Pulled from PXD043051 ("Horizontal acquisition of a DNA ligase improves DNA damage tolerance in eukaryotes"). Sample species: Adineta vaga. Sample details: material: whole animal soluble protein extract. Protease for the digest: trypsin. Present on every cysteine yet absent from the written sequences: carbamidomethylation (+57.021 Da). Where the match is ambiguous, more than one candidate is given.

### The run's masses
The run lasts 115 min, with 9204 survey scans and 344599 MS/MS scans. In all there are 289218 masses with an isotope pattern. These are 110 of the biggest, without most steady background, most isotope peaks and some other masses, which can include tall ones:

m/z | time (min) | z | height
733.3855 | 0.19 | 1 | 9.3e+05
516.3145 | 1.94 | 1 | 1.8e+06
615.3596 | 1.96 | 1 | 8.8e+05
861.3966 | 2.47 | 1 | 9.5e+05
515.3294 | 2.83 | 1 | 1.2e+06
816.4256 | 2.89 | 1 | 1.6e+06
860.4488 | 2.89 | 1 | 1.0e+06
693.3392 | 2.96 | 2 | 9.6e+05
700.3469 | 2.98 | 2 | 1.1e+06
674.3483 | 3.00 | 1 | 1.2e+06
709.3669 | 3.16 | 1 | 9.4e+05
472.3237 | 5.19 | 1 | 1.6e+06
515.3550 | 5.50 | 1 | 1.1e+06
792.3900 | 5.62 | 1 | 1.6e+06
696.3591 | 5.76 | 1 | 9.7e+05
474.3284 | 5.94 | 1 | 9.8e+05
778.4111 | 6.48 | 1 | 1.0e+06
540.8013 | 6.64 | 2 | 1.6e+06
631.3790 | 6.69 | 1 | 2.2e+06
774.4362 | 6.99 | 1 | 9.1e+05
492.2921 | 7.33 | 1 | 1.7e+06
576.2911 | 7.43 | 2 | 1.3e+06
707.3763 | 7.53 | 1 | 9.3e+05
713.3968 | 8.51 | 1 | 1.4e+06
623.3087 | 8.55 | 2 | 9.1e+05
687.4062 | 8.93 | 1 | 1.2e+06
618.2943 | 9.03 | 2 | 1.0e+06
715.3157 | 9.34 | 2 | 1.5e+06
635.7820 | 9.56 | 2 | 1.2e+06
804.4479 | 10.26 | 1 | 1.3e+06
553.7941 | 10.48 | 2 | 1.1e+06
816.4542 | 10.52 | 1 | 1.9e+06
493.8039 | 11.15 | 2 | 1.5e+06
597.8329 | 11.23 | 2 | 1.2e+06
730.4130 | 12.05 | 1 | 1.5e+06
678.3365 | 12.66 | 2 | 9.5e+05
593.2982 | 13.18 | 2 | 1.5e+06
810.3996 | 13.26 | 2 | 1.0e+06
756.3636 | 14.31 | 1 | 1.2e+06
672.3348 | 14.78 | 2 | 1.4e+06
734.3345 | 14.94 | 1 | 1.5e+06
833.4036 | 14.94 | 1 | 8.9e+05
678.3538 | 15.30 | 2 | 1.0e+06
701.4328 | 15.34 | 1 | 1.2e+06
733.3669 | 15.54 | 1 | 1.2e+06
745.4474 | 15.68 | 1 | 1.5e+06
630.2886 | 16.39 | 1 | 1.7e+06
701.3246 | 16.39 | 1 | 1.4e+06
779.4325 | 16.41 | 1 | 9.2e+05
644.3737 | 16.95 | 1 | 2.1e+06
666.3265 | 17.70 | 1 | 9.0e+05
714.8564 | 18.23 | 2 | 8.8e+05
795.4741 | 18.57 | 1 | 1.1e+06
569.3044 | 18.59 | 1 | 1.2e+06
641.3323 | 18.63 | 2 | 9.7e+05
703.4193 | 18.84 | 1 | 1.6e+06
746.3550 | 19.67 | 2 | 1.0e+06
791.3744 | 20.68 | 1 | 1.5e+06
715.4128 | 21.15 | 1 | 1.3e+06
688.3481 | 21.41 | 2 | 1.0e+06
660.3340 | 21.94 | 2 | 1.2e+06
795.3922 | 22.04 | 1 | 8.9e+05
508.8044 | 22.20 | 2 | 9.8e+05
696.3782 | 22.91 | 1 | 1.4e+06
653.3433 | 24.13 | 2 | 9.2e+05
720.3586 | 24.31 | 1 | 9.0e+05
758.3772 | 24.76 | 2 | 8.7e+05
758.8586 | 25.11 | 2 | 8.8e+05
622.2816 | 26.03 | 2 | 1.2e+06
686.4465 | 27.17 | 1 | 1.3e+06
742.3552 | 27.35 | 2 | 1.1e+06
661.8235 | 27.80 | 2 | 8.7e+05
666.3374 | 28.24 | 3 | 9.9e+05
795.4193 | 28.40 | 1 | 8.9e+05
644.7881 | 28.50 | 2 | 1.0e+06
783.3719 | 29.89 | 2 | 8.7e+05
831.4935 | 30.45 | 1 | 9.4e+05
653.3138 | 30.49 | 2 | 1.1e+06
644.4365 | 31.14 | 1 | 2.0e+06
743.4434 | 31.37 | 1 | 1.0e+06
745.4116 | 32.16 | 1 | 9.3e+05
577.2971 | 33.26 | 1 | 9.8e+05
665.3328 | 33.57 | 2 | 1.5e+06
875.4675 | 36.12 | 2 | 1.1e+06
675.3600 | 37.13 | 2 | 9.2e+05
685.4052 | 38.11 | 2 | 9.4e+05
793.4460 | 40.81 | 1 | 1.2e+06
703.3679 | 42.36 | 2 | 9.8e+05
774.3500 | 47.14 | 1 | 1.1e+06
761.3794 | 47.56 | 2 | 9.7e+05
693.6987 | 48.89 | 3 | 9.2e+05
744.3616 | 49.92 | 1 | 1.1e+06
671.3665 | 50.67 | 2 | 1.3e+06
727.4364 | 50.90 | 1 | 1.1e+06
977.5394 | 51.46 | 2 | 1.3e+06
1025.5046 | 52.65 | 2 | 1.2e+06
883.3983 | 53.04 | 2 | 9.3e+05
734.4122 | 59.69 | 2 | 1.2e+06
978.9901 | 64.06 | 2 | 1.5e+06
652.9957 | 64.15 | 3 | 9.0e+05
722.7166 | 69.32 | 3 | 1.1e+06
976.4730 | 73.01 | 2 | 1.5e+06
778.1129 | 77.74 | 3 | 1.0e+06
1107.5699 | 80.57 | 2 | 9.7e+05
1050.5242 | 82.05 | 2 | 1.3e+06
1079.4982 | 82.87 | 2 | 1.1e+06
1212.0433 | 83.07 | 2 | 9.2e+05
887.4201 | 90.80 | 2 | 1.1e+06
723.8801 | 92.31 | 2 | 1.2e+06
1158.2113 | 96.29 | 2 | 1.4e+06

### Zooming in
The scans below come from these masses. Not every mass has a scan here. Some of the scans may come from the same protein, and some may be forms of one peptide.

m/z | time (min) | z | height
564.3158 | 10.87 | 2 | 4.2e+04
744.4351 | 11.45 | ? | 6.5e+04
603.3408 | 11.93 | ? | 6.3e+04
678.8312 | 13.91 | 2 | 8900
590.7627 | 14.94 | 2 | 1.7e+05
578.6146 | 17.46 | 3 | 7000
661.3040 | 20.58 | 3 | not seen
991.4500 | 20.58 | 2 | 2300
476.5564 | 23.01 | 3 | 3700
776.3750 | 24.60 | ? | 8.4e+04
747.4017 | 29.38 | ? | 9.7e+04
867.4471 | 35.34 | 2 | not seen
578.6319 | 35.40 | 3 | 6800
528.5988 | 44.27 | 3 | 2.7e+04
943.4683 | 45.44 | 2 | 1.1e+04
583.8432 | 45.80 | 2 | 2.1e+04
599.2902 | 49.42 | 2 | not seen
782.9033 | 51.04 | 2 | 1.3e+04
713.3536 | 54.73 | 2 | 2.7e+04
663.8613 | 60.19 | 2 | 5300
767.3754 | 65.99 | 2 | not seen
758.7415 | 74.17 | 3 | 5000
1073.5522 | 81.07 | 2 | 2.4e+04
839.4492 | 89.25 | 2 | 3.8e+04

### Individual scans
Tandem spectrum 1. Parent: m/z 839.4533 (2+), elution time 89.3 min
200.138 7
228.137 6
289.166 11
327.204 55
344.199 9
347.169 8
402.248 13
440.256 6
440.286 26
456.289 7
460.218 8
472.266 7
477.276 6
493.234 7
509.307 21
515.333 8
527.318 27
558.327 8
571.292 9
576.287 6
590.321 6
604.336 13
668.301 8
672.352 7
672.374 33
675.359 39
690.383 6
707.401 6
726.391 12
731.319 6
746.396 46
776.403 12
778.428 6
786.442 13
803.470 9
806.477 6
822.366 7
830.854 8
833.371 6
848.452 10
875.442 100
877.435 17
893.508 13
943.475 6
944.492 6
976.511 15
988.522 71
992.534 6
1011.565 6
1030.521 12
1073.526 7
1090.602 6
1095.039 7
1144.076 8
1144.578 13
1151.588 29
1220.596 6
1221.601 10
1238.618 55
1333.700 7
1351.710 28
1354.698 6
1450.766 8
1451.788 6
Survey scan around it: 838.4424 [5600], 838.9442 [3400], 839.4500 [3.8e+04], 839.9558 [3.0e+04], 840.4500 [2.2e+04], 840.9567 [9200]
Interpreted peaks: a2 = 200.138 | b2 = 228.137 | y2 = 289.166 | b3 = 327.204 | y3 = 402.248 | b4 = 440.286 | b5-H2O = 509.307 | y4 = 515.333 | b5 = 527.318 | y9^2 = 576.287 | b6-H2O = 672.374 | y5 = 675.359 | b6 = 690.383 | y6 = 746.396 | b7-NH3 = 786.442 | b7 = 803.470 | y7 = 875.442 | y8 = 988.522 | y9 = 1151.588 | y10-H2O = 1220.596 | y10-NH3 = 1221.601 | y10 = 1238.618 | y11-H2O = 1333.700 | y11 = 1351.710 | y12 = 1450.766
Proposed peptide: NIVLSYLEACLINR 99%
Protein: Eukaryotic translation initiation factor 4 gamma 3 (XAT740_LOCUS8126, A0A813ZNR4, Adineta ricciae)

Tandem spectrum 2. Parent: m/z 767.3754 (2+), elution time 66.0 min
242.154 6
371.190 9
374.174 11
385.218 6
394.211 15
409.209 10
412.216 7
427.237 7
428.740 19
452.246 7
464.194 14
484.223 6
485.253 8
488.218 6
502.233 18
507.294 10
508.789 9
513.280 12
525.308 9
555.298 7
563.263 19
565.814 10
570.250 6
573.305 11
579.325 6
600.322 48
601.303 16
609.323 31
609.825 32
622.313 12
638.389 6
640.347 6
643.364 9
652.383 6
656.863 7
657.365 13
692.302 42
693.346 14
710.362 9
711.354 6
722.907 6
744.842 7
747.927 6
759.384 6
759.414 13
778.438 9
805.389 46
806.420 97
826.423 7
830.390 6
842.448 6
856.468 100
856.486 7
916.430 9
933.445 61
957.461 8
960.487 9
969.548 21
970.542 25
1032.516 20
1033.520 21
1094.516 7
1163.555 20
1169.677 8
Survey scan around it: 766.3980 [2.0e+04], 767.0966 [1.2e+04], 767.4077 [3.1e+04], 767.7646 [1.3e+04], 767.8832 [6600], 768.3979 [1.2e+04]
Interpreted peaks: b3 = 242.154 | b4 = 371.190 | LEM internal = 374.174 | y3 = 464.194 | b5-H2O = 484.223 | EMVQ internal = 488.218 | b5 = 502.233 | y4 = 563.263 | a6 = 573.305 | b6 = 601.303 | y5 = 692.302 | b7-H2O = 711.354 | y6 = 805.389 | b8 = 842.448 | y7-NH3 = 916.430 | y7 = 933.445 | y8 = 1032.516 | y8 13C = 1033.520 | y9 = 1163.555
Proposed peptide: GALEMVQLEVECR 99%
Protein: Trafficking protein particle complex subunit (EDS130_LOCUS31713, A0A815KYK5, Adineta ricciae)

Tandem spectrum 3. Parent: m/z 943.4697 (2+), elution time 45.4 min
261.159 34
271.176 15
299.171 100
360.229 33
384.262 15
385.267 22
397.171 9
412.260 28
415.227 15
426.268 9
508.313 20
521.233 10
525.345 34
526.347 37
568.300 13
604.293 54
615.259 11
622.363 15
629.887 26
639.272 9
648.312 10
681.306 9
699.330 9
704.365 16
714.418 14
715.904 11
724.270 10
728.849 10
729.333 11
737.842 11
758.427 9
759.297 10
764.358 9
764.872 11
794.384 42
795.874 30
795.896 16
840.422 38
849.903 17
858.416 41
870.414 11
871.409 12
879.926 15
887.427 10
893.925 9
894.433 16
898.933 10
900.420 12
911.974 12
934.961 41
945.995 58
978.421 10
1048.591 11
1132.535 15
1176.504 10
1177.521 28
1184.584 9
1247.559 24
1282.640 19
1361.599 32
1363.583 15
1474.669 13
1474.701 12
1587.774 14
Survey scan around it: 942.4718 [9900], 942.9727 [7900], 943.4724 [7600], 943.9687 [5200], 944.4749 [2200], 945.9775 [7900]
Interpreted peaks: y2 = 261.159 | a3 = 271.176 | b3 = 299.171 | y3 = 360.229 | a4 = 384.262 | b4 = 412.260 | AQIL internal = 426.268 | b5-NH3 = 508.313 | b5 = 525.345 | y5 = 604.293 | b6-NH3 = 622.363 | y11^2 = 681.306 | b12^2 = 699.330 | y12-H2O^2 = 728.849 | y12-NH3^2 = 729.333 | y12^2 = 737.842 | y13^2 = 794.384 | y7 = 840.422 | y14-NH3^2 = 849.903 | y14^2 = 858.416 | b15^2 = 870.414 | y15^2 = 893.925 | y15^2 13C = 894.433 | parent-NH3^2 = 934.961 | y9 = 1132.535 | y10 = 1247.559 | b11 = 1282.640 | y11 = 1361.599 | y12 = 1474.669 | y13 = 1587.774
Proposed peptide: VAQILNDYEHVDEVNK 99%
Protein: Trafficking protein particle complex subunit (EDS130_LOCUS31713, A0A815KYK5, Adineta ricciae)

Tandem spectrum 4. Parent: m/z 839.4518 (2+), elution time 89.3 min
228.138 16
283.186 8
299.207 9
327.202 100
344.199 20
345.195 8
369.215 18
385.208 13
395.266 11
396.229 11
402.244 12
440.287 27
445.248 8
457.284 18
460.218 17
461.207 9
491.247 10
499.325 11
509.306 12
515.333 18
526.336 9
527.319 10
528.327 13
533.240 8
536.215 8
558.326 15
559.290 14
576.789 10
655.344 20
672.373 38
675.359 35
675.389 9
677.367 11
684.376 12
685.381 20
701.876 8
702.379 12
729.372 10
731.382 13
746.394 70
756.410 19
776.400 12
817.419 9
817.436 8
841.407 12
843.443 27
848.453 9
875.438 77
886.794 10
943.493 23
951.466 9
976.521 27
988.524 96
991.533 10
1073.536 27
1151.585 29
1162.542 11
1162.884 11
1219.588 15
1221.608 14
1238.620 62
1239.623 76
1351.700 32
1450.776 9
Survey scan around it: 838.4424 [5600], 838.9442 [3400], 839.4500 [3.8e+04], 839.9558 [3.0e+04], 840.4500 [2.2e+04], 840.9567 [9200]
Same precursor as scan 1 and at about the same time. Recurring here: scan 1's y5, y6, y7, y8, y9, y10, y11 and y12.
Interpreted peaks: b2 = 228.138 | a3 = 299.207 | b3 = 327.202 | y3 = 402.244 | b4 = 440.287 | a5 = 499.325 | b5-H2O = 509.306 | y4 = 515.333 | b5 = 527.319 | b6-H2O = 672.373 | y5 = 675.359 | y6-NH3 = 729.372 | y6 = 746.394 | y7 = 875.438 | y8 = 988.524 | y9 = 1151.585 | y10-NH3 = 1221.608 | y10 = 1238.620 | y10 13C = 1239.623 | y11 = 1351.700 | y12 = 1450.776
Proposed peptide: NIVLSYLEACLINR 99%
Protein: Eukaryotic translation initiation factor 4 gamma 3 (XAT740_LOCUS8126, A0A813ZNR4, Adineta ricciae)
Probably mixed in: MLVLFETSAGYAVFK, charge 2, m/z 838.44; its peaks: b3 = 344.199 | b4 = 457.284 | y6 = 684.376 | y9 = 943.493

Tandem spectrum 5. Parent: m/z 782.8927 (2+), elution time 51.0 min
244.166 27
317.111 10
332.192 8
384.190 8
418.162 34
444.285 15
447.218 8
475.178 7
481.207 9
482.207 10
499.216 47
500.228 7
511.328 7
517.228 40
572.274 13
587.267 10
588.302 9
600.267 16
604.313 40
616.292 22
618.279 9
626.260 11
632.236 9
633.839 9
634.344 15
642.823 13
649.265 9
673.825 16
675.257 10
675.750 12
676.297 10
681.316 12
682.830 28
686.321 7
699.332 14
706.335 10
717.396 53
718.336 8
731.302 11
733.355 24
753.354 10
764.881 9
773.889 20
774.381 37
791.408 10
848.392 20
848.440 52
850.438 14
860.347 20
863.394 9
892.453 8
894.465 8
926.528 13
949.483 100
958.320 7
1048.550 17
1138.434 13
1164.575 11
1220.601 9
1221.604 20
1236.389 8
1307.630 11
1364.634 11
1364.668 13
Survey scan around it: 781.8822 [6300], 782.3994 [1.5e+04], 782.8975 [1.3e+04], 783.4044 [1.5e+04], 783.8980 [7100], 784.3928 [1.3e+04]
Interpreted peaks: y2 = 244.166 | GSGD internal = 317.111 | b5-H2O = 384.190 | y4 = 444.285 | b6-H2O = 499.216 | b6 = 517.228 | a7 = 588.302 | y5 = 604.313 | b7 = 616.292 | y13-H2O^2 = 673.825 | y13^2 = 682.830 | b8-H2O = 699.332 | y6 = 717.396 | y14^2 = 733.355 | parent-H2O^2 = 773.889 | parent-NH3^2 = 774.381 | b9 = 848.392 | y7 = 848.440 | y8 = 949.483 | y9 = 1048.550 | y11 = 1220.601 | y12 = 1307.630 | y13 = 1364.668
Proposed peptide: VTGSGDVTMICSLPK 99%
Protein: Arrestin C-terminal-like domain-containing protein (EDS130_LOCUS32776, A0A815GLY7, Adineta ricciae)

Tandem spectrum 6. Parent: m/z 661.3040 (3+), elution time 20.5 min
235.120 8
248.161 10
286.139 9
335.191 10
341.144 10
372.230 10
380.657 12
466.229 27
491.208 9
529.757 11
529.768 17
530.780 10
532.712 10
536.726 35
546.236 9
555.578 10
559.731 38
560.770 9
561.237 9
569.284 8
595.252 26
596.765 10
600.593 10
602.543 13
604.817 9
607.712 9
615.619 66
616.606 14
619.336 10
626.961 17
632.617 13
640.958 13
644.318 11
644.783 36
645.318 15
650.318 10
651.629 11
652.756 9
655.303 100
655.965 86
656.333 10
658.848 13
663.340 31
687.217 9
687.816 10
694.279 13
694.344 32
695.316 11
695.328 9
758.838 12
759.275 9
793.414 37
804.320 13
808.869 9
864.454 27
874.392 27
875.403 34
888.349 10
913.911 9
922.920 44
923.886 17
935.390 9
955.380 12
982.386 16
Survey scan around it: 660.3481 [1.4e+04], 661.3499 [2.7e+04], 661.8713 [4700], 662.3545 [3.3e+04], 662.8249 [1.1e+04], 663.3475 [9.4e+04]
Interpreted peaks: b2 = 235.120 | y2 = 248.161 | y3 = 335.191 | PDQ internal = 341.144 | y4 = 466.229 | b9^2 = 491.208 | y10^2 = 529.768 | b10^2 = 559.731 | b11^2 = 595.252 | y17^3 = 615.619 | b12^2 = 644.783 | parent-H2O^3 = 655.303 | b6 = 694.279 | y6 = 694.344 | b14^2 = 758.838 | y7 = 793.414 | y8 = 864.454 | y16^2 = 874.392 | y17-H2O^2 = 913.911 | y17^2 = 922.920
Proposed peptide: HPDQSETEGHAVVEMSTK 99%
Protein: Eukaryotic translation initiation factor 4 gamma 3 (XAT740_LOCUS8126, A0A813ZNR4, Adineta ricciae)

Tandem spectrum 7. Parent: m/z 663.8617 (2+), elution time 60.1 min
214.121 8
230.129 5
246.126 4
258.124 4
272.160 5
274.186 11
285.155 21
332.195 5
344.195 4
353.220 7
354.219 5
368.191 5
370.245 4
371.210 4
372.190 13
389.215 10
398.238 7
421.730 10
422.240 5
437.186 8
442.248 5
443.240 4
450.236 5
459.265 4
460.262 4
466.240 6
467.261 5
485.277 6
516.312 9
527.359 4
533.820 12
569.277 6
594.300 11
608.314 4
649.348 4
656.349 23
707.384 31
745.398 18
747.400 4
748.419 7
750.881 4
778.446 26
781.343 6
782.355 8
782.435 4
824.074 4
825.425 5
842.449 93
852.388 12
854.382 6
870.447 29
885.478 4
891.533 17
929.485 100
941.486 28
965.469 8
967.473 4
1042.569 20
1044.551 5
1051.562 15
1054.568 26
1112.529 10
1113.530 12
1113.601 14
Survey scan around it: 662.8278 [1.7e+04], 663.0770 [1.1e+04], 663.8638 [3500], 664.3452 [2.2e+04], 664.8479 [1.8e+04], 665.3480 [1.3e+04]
Interpreted peaks: b2 = 214.121 | AIS internal = 272.160 | y2 = 274.186 | b3 = 285.155 | a4 = 370.245 | y3-H2O = 371.210 | y3-NH3 = 372.190 | y3 = 389.215 | b4 = 398.238 | y7^2 = 421.730 | b5-H2O = 467.261 | b5 = 485.277 | y6 = 745.398 | b8 = 825.425 | y7 = 842.449 | y8 = 929.485 | y9 = 1042.569 | y10 = 1113.601
Proposed peptide: VNAISPGWIDVR 99%
Protein: 3-ketoacyl-[acyl-carrier-protein] reductase beta subunit (EDS130_LOCUS23322, A0A814JK65, Adineta ricciae)
Probably mixed in: LYCIYVAIGQK, charge 2, m/z 664.36; its peaks: y3 = 332.195 | b3 = 437.186 | y5 = 516.312 | y7 = 778.446 | y8 = 891.533 | y9 = 1051.562

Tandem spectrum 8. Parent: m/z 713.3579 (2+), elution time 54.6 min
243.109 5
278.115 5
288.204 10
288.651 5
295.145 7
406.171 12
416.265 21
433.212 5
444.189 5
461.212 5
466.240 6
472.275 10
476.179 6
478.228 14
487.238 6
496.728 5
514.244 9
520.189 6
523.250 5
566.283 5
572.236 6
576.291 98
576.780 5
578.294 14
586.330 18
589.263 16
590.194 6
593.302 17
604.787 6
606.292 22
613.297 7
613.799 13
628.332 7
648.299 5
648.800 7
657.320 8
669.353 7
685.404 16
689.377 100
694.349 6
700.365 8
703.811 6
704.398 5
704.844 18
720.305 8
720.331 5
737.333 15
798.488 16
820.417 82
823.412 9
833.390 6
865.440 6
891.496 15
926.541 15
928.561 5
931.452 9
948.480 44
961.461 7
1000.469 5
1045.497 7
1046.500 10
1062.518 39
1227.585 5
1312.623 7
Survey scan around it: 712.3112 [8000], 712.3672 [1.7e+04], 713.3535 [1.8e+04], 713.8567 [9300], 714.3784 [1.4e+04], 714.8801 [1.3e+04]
Interpreted peaks: NQ internal = 243.109 | YN internal = 278.115 | y2 = 288.204 | YNQ internal = 406.171 | y4 = 416.265 | b4-NH3 = 461.212 | b4 = 478.228 | NQMI internal = 487.238 | y9-NH3^2 = 523.250 | y5 = 576.291 | a5 = 578.294 | b5-NH3 = 589.263 | y10-NH3^2 = 604.787 | b5 = 606.292 | y10^2 = 613.297 | y11-NH3^2 = 648.299 | y11-NH3^2 13C = 648.800 | y6 = 689.377 | parent-NH3^2 = 704.844 | b6-NH3 = 720.305 | b6 = 737.333 | y7 = 820.417 | b7-NH3 = 833.390 | y8-NH3 = 931.452 | y8 = 948.480 | y9-NH3 = 1045.497 | y9 = 1062.518 | y11 = 1312.623
Proposed peptide: LSYNQMICGAIR 99%
Protein: Trafficking protein particle complex subunit (EDS130_LOCUS31713, A0A815KYK5, Adineta ricciae)

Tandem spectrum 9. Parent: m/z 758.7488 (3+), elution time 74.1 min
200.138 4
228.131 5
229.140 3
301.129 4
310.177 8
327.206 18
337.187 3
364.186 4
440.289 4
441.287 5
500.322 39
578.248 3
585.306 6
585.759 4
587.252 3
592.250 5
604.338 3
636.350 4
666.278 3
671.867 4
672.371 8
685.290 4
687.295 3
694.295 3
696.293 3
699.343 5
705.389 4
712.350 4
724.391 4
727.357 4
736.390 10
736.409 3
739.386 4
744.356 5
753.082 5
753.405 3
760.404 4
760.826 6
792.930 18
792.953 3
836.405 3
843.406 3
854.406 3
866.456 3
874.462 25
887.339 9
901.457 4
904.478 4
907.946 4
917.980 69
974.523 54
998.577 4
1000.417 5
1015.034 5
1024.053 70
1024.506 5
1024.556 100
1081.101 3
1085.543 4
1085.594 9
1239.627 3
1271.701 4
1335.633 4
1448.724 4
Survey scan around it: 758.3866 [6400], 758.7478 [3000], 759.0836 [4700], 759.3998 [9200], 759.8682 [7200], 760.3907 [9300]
Against scan 1, this peptide measures about 596.33 Da heavier. The peaks in common include that scan's b2, b3 and b4. Shifted by that mass, divided by the ion's charge: that scan's y3 to 998.577 (y8 here), y5 to 1271.701 (y10 here), y9^2 to 874.462 (y14^2 here).
Interpreted peaks: a2 = 200.138 | b2 = 228.131 | b3-NH3 = 310.177 | b3 = 327.206 | LSY internal = 364.186 | b4 = 440.289 | y4 = 500.322 | y10^2 = 636.350 | y11^2 = 671.867 | b6-H2O = 672.371 | y12^2 = 736.390 | parent-NH3^3 = 753.082 | y13^2 = 792.930 | y14^2 = 874.462 | y15^2 = 917.980 | y16^2 = 974.523 | y8 = 998.577 | y17^2 = 1024.053 | y17^2 13C = 1024.556 | y10 = 1271.701
Proposed peptide: NIVLSYLEACLINRDPQKK 99%
Protein: Eukaryotic translation initiation factor 4 gamma 3 (XAT740_LOCUS8126, A0A813ZNR4, Adineta ricciae)

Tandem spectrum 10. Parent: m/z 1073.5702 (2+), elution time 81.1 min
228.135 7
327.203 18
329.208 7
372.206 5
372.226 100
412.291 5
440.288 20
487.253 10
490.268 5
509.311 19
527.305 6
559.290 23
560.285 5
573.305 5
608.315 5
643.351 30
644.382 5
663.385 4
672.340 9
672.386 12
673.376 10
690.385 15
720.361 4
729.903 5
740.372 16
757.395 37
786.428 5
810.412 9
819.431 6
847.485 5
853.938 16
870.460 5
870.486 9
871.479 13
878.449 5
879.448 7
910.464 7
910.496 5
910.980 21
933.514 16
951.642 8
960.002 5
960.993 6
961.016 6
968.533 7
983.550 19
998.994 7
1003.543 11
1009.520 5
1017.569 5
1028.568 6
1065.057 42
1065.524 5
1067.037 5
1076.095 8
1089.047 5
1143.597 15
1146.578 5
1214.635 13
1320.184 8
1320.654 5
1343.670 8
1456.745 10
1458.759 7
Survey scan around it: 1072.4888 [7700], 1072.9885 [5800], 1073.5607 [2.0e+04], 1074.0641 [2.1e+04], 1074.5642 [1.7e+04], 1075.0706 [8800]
Against scan 9, this peptide measures about 128.10 Da lighter. The peaks in common include that scan's b2, b3 and b4. Moved by the same mass, divided by the ion's charge: scan 9's y4 to 372.226 (y3 here), y8 to 870.486 (y7 here), y10 to 1143.597 (y9 here), y12^2 to 672.340 (y11^2 here), y14^2 to 810.412 (y13^2 here).
Interpreted peaks: b2 = 228.135 | b3 = 327.203 | y3 = 372.226 | a4 = 412.291 | b4 = 440.288 | y4 = 487.253 | b5-H2O = 509.311 | y5 = 643.351 | y11^2 = 672.340 | b6 = 690.385 | y12-NH3^2 = 720.361 | y6-NH3 = 740.372 | y6 = 757.395 | b7-NH3 = 786.428 | y13^2 = 810.412 | y14^2 = 853.938 | y7 = 870.486 | b15-NH3^2 = 879.448 | y15^2 = 910.464 | y16^2 = 960.002 | y8 = 983.550 | b9 = 1003.543 | parent-NH3^2 = 1065.057 | y9 = 1143.597 | y10 = 1214.635 | y11 = 1343.670 | y12 = 1456.745
Proposed peptide: NIVLSYLEACLINRDPQK 99%
Protein: Eukaryotic translation initiation factor 4 gamma 3 (XAT740_LOCUS8126, A0A813ZNR4, Adineta ricciae)

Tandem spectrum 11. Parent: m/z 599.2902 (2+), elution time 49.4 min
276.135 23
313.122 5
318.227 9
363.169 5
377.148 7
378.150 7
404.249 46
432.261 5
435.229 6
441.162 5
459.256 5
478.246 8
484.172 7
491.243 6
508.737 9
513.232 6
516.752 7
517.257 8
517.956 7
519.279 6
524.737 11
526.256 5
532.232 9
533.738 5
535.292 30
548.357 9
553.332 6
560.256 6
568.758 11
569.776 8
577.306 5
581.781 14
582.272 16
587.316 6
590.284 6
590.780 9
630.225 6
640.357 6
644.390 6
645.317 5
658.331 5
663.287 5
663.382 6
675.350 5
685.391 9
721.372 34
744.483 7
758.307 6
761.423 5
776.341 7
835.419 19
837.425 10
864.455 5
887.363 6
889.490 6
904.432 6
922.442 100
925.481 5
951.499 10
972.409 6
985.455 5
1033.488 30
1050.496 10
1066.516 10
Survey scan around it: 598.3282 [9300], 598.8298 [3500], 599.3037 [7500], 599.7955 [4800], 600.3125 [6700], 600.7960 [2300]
Interpreted peaks: b2 = 276.135 | b3 = 363.169 | y4 = 404.249 | y9-H2O^2 = 516.752 | y9-H2O^2 13C = 517.257 | y5 = 535.292 | parent-H2O^2 = 590.284 | parent-NH3^2 = 590.780 | b5 = 663.287 | y6 = 721.372 | y7 = 835.419 | y8-H2O = 904.432 | y8 = 922.442 | y9-NH3 = 1033.488 | y9 = 1050.496
Proposed peptide: FQSNWMSGLK 99%
Protein: E3 ubiquitin-protein ligase RNF170 (BJG266_LOCUS19785, A0A815FAT8, Adineta steineri)

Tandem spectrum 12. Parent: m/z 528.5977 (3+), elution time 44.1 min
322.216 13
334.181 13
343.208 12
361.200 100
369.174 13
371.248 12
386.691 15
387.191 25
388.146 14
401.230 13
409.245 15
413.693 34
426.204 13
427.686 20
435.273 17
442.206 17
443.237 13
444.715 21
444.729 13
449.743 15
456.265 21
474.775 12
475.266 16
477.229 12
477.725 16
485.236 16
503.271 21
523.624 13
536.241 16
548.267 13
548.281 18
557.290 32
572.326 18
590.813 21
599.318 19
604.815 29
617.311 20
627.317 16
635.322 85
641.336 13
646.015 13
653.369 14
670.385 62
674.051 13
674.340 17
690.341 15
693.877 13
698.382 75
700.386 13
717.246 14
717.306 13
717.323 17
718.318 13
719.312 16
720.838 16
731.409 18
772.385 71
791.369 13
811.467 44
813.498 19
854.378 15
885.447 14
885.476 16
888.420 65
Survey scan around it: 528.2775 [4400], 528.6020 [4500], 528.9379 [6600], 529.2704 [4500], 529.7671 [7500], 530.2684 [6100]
Interpreted peaks: no assignments
Proposed peptide: unidentified

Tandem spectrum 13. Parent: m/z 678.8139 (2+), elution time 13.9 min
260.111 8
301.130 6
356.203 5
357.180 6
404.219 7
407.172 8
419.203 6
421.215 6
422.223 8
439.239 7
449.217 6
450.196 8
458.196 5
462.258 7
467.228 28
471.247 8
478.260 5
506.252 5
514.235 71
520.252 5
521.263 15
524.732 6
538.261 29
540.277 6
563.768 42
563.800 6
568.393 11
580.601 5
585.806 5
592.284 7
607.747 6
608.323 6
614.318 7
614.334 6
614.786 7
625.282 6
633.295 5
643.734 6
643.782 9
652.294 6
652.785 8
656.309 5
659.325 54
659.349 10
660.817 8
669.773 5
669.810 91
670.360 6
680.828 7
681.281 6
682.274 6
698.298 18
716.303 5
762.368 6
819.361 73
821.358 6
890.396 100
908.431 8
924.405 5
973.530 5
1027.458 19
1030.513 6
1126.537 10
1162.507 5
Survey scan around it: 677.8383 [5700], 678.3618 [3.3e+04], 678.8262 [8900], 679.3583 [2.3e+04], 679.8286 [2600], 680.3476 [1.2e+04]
Interpreted peaks: b4-H2O = 449.217 | b4 = 467.228 | y8^2 = 514.235 | b5-H2O = 520.252 | b5 = 538.261 | y9^2 = 563.768 | y5 = 659.325 | parent-H2O^2 = 669.810 | b6 = 698.298 | y6 = 819.361 | y7 = 890.396 | b8 = 908.431 | y8 = 1027.458 | y9 = 1126.537
Proposed peptide: ETVHACPLCNR 99%
Protein: a variant or close relative of RING-type domain-containing protein (EDS130_LOCUS13392, A0A814ADD6, Adineta ricciae)

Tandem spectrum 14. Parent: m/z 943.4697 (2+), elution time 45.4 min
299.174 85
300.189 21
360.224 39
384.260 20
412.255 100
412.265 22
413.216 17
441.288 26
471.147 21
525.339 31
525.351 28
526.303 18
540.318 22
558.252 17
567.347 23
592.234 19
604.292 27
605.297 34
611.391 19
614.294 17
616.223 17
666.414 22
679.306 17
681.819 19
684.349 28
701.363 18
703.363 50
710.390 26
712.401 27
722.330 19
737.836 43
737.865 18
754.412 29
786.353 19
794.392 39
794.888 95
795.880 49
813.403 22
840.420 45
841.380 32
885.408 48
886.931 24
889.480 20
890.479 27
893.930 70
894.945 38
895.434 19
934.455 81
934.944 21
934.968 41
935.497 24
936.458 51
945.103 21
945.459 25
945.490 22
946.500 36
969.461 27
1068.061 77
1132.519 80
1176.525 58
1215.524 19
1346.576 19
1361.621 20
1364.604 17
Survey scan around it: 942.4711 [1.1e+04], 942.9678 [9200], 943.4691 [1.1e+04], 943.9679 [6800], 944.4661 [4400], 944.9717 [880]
Same precursor as scan 3 and at about the same time. Shared peaks include scan 3's y3, y5, y7, y9, y11, y12^2, y13^2 and y15^2.
Interpreted peaks: b3 = 299.174 | y3 = 360.224 | a4 = 384.260 | b4 = 412.255 | b5 = 525.339 | y9-NH3^2 = 558.252 | y5 = 604.292 | y6 = 703.363 | y12^2 = 737.836 | b7 = 754.412 | y13^2 = 794.392 | b14^2 = 813.403 | y7 = 840.420 | y15-NH3^2 = 885.408 | y15^2 = 893.930 | parent-H2O^2 = 934.455 | parent-NH3^2 = 934.944 | y8 = 969.461 | y9 = 1132.519 | y11 = 1361.621
Proposed peptide: VAQILNDYEHVDEVNK 99%
Protein: Trafficking protein particle complex subunit (EDS130_LOCUS31713, A0A815KYK5, Adineta ricciae)

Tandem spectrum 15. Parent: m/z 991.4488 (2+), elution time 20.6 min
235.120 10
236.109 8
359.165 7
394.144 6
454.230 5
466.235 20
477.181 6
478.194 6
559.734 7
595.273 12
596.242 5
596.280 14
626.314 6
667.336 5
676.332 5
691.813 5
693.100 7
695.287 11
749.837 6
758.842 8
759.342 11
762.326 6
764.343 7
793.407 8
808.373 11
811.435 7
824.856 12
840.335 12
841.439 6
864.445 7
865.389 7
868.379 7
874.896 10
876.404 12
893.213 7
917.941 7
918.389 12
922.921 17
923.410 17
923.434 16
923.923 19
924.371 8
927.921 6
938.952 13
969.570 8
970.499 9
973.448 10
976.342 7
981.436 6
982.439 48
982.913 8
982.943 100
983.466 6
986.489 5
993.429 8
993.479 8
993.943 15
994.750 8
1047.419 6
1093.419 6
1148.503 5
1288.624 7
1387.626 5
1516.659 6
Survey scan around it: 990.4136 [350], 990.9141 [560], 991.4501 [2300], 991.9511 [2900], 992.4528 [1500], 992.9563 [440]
The same neutral mass as scan 6, at another charge and at about the same time. The peaks in common include scan 6's b2, b10^2, b14^2, y4, y7, y8 and y17^2.
Interpreted peaks: b2 = 235.120 | y4 = 466.235 | b10^2 = 559.734 | y5 = 595.273 | y6-H2O = 676.332 | b14-H2O^2 = 749.837 | b14^2 = 758.842 | b14^2 13C = 759.342 | y7 = 793.407 | y15-NH3^2 = 808.373 | y8 = 864.445 | y16-H2O^2 = 865.389 | b17^2 = 918.389 | y17^2 = 922.921 | b8 = 924.371 | parent-H2O^2 = 982.439 | parent-NH3^2 = 982.943 | y12 = 1288.624 | b13 = 1387.626 | b14 = 1516.659
Proposed peptide: HPDQSETEGHAVVEMSTK 99%
Protein: Eukaryotic translation initiation factor 4 gamma 3 (XAT740_LOCUS8126, A0A813ZNR4, Adineta ricciae)

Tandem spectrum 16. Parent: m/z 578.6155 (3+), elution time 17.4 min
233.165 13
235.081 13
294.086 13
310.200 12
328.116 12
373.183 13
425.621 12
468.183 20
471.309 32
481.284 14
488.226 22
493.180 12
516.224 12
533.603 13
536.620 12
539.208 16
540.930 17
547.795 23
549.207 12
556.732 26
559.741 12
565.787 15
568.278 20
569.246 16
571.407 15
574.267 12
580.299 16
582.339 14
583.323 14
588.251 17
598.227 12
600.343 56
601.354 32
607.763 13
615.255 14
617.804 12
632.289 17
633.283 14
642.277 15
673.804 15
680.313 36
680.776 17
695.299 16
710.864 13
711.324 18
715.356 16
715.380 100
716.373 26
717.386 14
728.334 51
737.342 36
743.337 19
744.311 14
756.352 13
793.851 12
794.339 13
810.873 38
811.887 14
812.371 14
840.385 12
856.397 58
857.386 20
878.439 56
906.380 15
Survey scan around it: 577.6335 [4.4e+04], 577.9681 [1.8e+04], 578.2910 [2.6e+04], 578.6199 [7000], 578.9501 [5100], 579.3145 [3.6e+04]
Interpreted peaks: a2 = 233.165 | NHSE internal = 468.183 | y4 = 471.309 | y9^2 = 568.278 | y5-H2O = 582.339 | y5-NH3 = 583.323 | y5 = 600.343 | y11^2 = 680.313 | b6-NH3 = 711.324 | y6 = 715.380 | b6 = 728.334 | y12^2 = 737.342 | y13^2 = 810.873 | b7 = 856.397 | y7 = 878.439
Proposed peptide: IFNHSEQYDEARPK 99%
Protein: RING-type domain-containing protein (EDS130_LOCUS13392, A0A814ADD6, Adineta ricciae)

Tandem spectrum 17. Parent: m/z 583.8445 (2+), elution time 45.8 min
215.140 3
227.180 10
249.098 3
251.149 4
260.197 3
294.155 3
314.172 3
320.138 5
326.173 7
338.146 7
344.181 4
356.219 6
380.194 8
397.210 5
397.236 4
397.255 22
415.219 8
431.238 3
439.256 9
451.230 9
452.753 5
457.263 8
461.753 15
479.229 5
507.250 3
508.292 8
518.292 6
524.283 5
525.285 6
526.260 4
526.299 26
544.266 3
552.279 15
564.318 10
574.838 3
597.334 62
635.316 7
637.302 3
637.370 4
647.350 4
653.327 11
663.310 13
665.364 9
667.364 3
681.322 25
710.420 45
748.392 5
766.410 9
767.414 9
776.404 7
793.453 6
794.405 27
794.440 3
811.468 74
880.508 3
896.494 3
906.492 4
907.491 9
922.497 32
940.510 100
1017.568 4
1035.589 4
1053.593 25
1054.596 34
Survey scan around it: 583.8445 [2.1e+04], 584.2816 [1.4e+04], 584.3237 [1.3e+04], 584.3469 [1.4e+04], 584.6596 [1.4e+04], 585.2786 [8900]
Interpreted peaks: b2 = 227.180 | HL internal = 251.149 | y2 = 260.197 | LET internal = 344.181 | b3 = 356.219 | y7-H2O^2 = 397.236 | y3 = 397.255 | b4-H2O = 439.256 | b4 = 457.263 | y8-H2O^2 = 461.753 | y9-H2O^2 = 518.292 | parent-H2O^2 = 574.838 | y6 = 710.420 | y7-H2O = 793.453 | y7-NH3 = 794.440 | y7 = 811.468 | b8 = 907.491 | y8-H2O = 922.497 | y8 = 940.510 | y9-H2O = 1035.589 | y9 = 1053.593
Proposed peptide: LLETANKHLK 80%; anything else 20%
Protein: Uncharacterized protein (IZO911_LOCUS41795, A0A819J447, Adineta steineri), if the peptide is right

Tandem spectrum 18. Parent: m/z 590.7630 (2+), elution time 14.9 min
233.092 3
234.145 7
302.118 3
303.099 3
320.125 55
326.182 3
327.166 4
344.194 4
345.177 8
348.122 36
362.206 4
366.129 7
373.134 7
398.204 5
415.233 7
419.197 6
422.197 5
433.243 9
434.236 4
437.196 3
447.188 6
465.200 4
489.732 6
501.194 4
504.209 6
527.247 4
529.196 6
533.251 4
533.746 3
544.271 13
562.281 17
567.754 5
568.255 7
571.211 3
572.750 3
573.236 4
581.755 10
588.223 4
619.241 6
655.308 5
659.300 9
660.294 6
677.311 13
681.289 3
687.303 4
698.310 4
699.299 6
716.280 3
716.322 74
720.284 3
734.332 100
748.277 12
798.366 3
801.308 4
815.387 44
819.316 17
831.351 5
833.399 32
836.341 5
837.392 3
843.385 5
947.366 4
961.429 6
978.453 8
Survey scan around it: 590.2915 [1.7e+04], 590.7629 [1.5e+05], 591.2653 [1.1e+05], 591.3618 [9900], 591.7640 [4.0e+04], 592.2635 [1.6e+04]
Interpreted peaks: no assignments
Proposed peptide: no confident match

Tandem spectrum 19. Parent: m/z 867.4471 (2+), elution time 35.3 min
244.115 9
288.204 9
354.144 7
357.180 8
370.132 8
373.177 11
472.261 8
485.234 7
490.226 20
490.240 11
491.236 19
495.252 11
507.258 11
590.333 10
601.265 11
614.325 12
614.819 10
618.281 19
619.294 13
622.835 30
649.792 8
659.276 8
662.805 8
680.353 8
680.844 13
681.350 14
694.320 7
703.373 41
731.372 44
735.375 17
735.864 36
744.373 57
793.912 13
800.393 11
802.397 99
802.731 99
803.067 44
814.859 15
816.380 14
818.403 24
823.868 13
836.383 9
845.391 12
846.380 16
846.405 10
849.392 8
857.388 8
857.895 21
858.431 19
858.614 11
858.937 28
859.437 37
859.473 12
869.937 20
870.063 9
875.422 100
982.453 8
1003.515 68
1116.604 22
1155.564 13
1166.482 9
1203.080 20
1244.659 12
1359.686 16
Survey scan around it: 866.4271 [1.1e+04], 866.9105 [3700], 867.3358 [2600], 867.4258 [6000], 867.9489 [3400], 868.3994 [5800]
Interpreted peaks: y2 = 288.204 | QDQL internal = 485.234 | b4 = 490.226 | b9-H2O^2 = 507.258 | b5-NH3 = 601.265 | y11-NH3^2 = 614.325 | b5 = 618.281 | y11^2 = 622.835 | y12^2 = 680.353 | y6 = 703.373 | b6 = 731.372 | y13-H2O^2 = 735.375 | y13-NH3^2 = 735.864 | y13^2 = 744.373 | y14^2 = 793.912 | y7-H2O = 800.393 | y7 = 818.403 | parent-H2O^2 = 858.431 | parent-NH3^2 = 858.937 | parent-NH3^2 13C = 859.437 | b7 = 859.473 | y8 = 875.422 | y9 = 1003.515 | y10 = 1116.604 | y11 = 1244.659 | y12 = 1359.686
Proposed peptide: FVQDQLKGDNATELR 99%
Protein: Trafficking protein particle complex subunit (EDS130_LOCUS31713, A0A815KYK5, Adineta ricciae)

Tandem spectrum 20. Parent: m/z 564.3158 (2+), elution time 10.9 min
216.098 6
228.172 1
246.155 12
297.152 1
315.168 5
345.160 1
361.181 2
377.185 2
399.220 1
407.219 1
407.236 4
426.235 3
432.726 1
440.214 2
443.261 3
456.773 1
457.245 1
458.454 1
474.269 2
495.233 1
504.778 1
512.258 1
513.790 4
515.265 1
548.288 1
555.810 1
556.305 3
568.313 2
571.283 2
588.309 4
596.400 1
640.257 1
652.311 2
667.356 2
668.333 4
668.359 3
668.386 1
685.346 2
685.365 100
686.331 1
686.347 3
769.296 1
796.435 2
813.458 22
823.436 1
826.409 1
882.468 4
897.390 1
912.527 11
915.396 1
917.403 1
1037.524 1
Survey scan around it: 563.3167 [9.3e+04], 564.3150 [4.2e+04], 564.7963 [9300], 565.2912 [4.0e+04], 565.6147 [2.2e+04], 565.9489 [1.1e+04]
Interpreted peaks: b2 = 216.098 | VK internal = 228.172 | y2 = 246.155 | b3-H2O = 297.152 | b3 = 315.168 | y3 = 361.181 | y7^2 = 407.236 | b4-NH3 = 426.235 | b8-H2O^2 = 432.726 | PNLD internal = 440.214 | b4 = 443.261 | y8^2 = 456.773 | y4-NH3 = 457.245 | y4 = 474.269 | y9-H2O^2 = 504.778 | y9^2 = 513.790 | y5-NH3 = 571.283 | y5 = 588.309 | y6-H2O = 667.356 | y6-NH3 = 668.333 | y6 = 685.365 | y7-NH3 = 796.435 | y7 = 813.458 | b8 = 882.468 | y8 = 912.527
Proposed peptide: TNVKPNLDAR 99%
Protein: Trafficking protein particle complex subunit (EDS130_LOCUS31713, A0A815KYK5, Adineta ricciae)

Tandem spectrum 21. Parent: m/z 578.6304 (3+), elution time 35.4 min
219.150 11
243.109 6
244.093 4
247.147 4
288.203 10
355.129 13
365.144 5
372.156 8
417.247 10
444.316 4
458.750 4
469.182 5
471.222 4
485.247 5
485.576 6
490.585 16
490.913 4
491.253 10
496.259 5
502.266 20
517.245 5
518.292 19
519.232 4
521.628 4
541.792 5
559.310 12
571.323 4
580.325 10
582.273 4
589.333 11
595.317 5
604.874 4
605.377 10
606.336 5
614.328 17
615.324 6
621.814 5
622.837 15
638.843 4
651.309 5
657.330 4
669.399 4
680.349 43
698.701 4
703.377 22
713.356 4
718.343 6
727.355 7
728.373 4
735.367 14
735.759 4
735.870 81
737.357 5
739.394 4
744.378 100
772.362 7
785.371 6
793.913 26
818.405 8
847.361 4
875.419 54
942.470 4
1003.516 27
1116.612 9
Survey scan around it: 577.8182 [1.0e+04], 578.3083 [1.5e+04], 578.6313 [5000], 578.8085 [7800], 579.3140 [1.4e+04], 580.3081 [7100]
The same neutral mass as scan 19, at another charge and at about the same time. Recurring here: scan 19's y7, y8, y9, y10, y11^2, y12^2, y13^2 and y14^2.
Interpreted peaks: a2 = 219.150 | QD internal = 244.093 | b2 = 247.147 | y2 = 288.203 | QDQ internal = 372.156 | y3 = 417.247 | b8^2 = 458.750 | VQDQ internal = 471.222 | y9^2 = 502.266 | y4 = 518.292 | y5-H2O = 571.323 | y5 = 589.333 | y11-NH3^2 = 614.328 | y11^2 = 622.837 | y12^2 = 680.349 | y6 = 703.377 | b6-H2O = 713.356 | y13-H2O^2 = 735.367 | y13-NH3^2 = 735.870 | y13^2 = 744.378 | y14^2 = 793.913 | y7 = 818.405 | y8 = 875.419 | y9 = 1003.516 | y10 = 1116.612
Proposed peptide: FVQDQLKGDNATELR 99%
Protein: Trafficking protein particle complex subunit (EDS130_LOCUS31713, A0A815KYK5, Adineta ricciae)

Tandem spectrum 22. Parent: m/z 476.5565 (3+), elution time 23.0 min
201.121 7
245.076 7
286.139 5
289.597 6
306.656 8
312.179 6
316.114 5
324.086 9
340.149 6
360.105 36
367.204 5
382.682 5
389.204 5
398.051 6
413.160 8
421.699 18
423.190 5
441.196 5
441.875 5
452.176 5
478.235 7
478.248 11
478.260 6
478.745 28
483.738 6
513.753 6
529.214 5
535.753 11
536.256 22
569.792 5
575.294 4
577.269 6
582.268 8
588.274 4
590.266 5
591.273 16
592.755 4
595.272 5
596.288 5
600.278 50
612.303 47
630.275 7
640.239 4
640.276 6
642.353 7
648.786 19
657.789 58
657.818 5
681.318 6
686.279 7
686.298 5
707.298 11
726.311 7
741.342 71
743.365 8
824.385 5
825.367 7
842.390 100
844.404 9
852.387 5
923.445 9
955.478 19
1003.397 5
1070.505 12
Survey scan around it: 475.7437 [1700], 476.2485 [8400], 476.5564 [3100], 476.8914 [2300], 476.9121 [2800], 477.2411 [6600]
Interpreted peaks: a2 = 201.121 | DE internal = 245.076 | y4^2 = 306.656 | y2 = 312.179 | b3-H2O = 340.149 | DED internal = 360.105 | y6^2 = 421.699 | y7^2 = 478.235 | y8^2 = 535.753 | y9-H2O^2 = 591.273 | y4-NH3 = 595.272 | y9^2 = 600.278 | y4 = 612.303 | y10-H2O^2 = 648.786 | y10^2 = 657.789 | y5 = 741.342 | y6-H2O = 824.385 | y6-NH3 = 825.367 | y6 = 842.390 | y7 = 955.478 | y8 = 1070.505
Proposed peptide: LDEDITEHYHR 99%
Protein: RING-type domain-containing protein (EDS130_LOCUS13392, A0A814ADD6, Adineta ricciae)

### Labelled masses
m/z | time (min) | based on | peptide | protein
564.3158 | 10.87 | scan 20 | TNVKPNLDAR | Trafficking protein particle complex subunit (A0A815KYK5)
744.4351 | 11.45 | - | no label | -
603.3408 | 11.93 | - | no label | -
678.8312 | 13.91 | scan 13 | ETVHACPLCNR | a variant or close relative of RING-type domain-containing protein (A0A814ADD6)
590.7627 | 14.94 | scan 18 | no label | -
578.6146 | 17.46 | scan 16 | IFNHSEQYDEARPK | RING-type domain-containing protein (A0A814ADD6)
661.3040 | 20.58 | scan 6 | HPDQSETEGHAVVEMSTK | Eukaryotic translation initiation factor 4 gamma 3 (A0A813ZNR4)
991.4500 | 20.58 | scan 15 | HPDQSETEGHAVVEMSTK | Eukaryotic translation initiation factor 4 gamma 3 (A0A813ZNR4)
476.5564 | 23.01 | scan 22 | LDEDITEHYHR | RING-type domain-containing protein (A0A814ADD6)
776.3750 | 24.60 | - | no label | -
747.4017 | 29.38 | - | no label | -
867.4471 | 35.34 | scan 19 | FVQDQLKGDNATELR | Trafficking protein particle complex subunit (A0A815KYK5)
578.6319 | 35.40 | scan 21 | FVQDQLKGDNATELR | Trafficking protein particle complex subunit (A0A815KYK5)
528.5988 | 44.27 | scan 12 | no label | -
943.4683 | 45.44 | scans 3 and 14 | VAQILNDYEHVDEVNK | Trafficking protein particle complex subunit (A0A815KYK5)
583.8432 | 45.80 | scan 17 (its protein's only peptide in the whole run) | LLETANKHLK (uncertain) | Uncharacterized protein (A0A819J447), if the peptide is right (rests on one peptide)
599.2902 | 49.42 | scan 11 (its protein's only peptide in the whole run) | FQSNWMSGLK | E3 ubiquitin-protein ligase RNF170 (A0A815FAT8) (rests on one peptide)
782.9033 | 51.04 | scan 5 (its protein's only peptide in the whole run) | VTGSGDVTMICSLPK | Arrestin C-terminal-like domain-containing protein (A0A815GLY7) (rests on one peptide)
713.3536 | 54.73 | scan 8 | LSYNQMICGAIR | Trafficking protein particle complex subunit (A0A815KYK5)
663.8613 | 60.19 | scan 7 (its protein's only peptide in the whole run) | VNAISPGWIDVR | 3-ketoacyl-[acyl-carrier-protein] reductase beta subunit (A0A814JK65) (rests on one peptide)
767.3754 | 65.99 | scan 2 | GALEMVQLEVECR | Trafficking protein particle complex subunit (A0A815KYK5)
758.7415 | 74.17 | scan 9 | NIVLSYLEACLINRDPQKK | Eukaryotic translation initiation factor 4 gamma 3 (A0A813ZNR4)
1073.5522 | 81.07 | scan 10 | NIVLSYLEACLINRDPQK | Eukaryotic translation initiation factor 4 gamma 3 (A0A813ZNR4)
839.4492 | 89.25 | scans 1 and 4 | NIVLSYLEACLINR | Eukaryotic translation initiation factor 4 gamma 3 (A0A813ZNR4)

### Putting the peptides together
- Scans 1, 4, 6, 9, 10 and 15: 4 peptides of Eukaryotic translation initiation factor 4 gamma 3 (XAT740_LOCUS8126, A0A813ZNR4, Adineta ricciae). These scans cover residues 1360-1378 and 1447-1464 of its 1485 residues.
- Scans 2, 3, 8, 14, 19, 20 and 21: 5 peptides of Trafficking protein particle complex subunit (EDS130_LOCUS31713, A0A815KYK5, Adineta ricciae). These scans cover residues 4-13, 28-43 and 128-167 of its 183 residues.
- Scans 13, 16 and 22: 3 peptides of RING-type domain-containing protein (EDS130_LOCUS13392, A0A814ADD6, Adineta ricciae) or of its close relatives.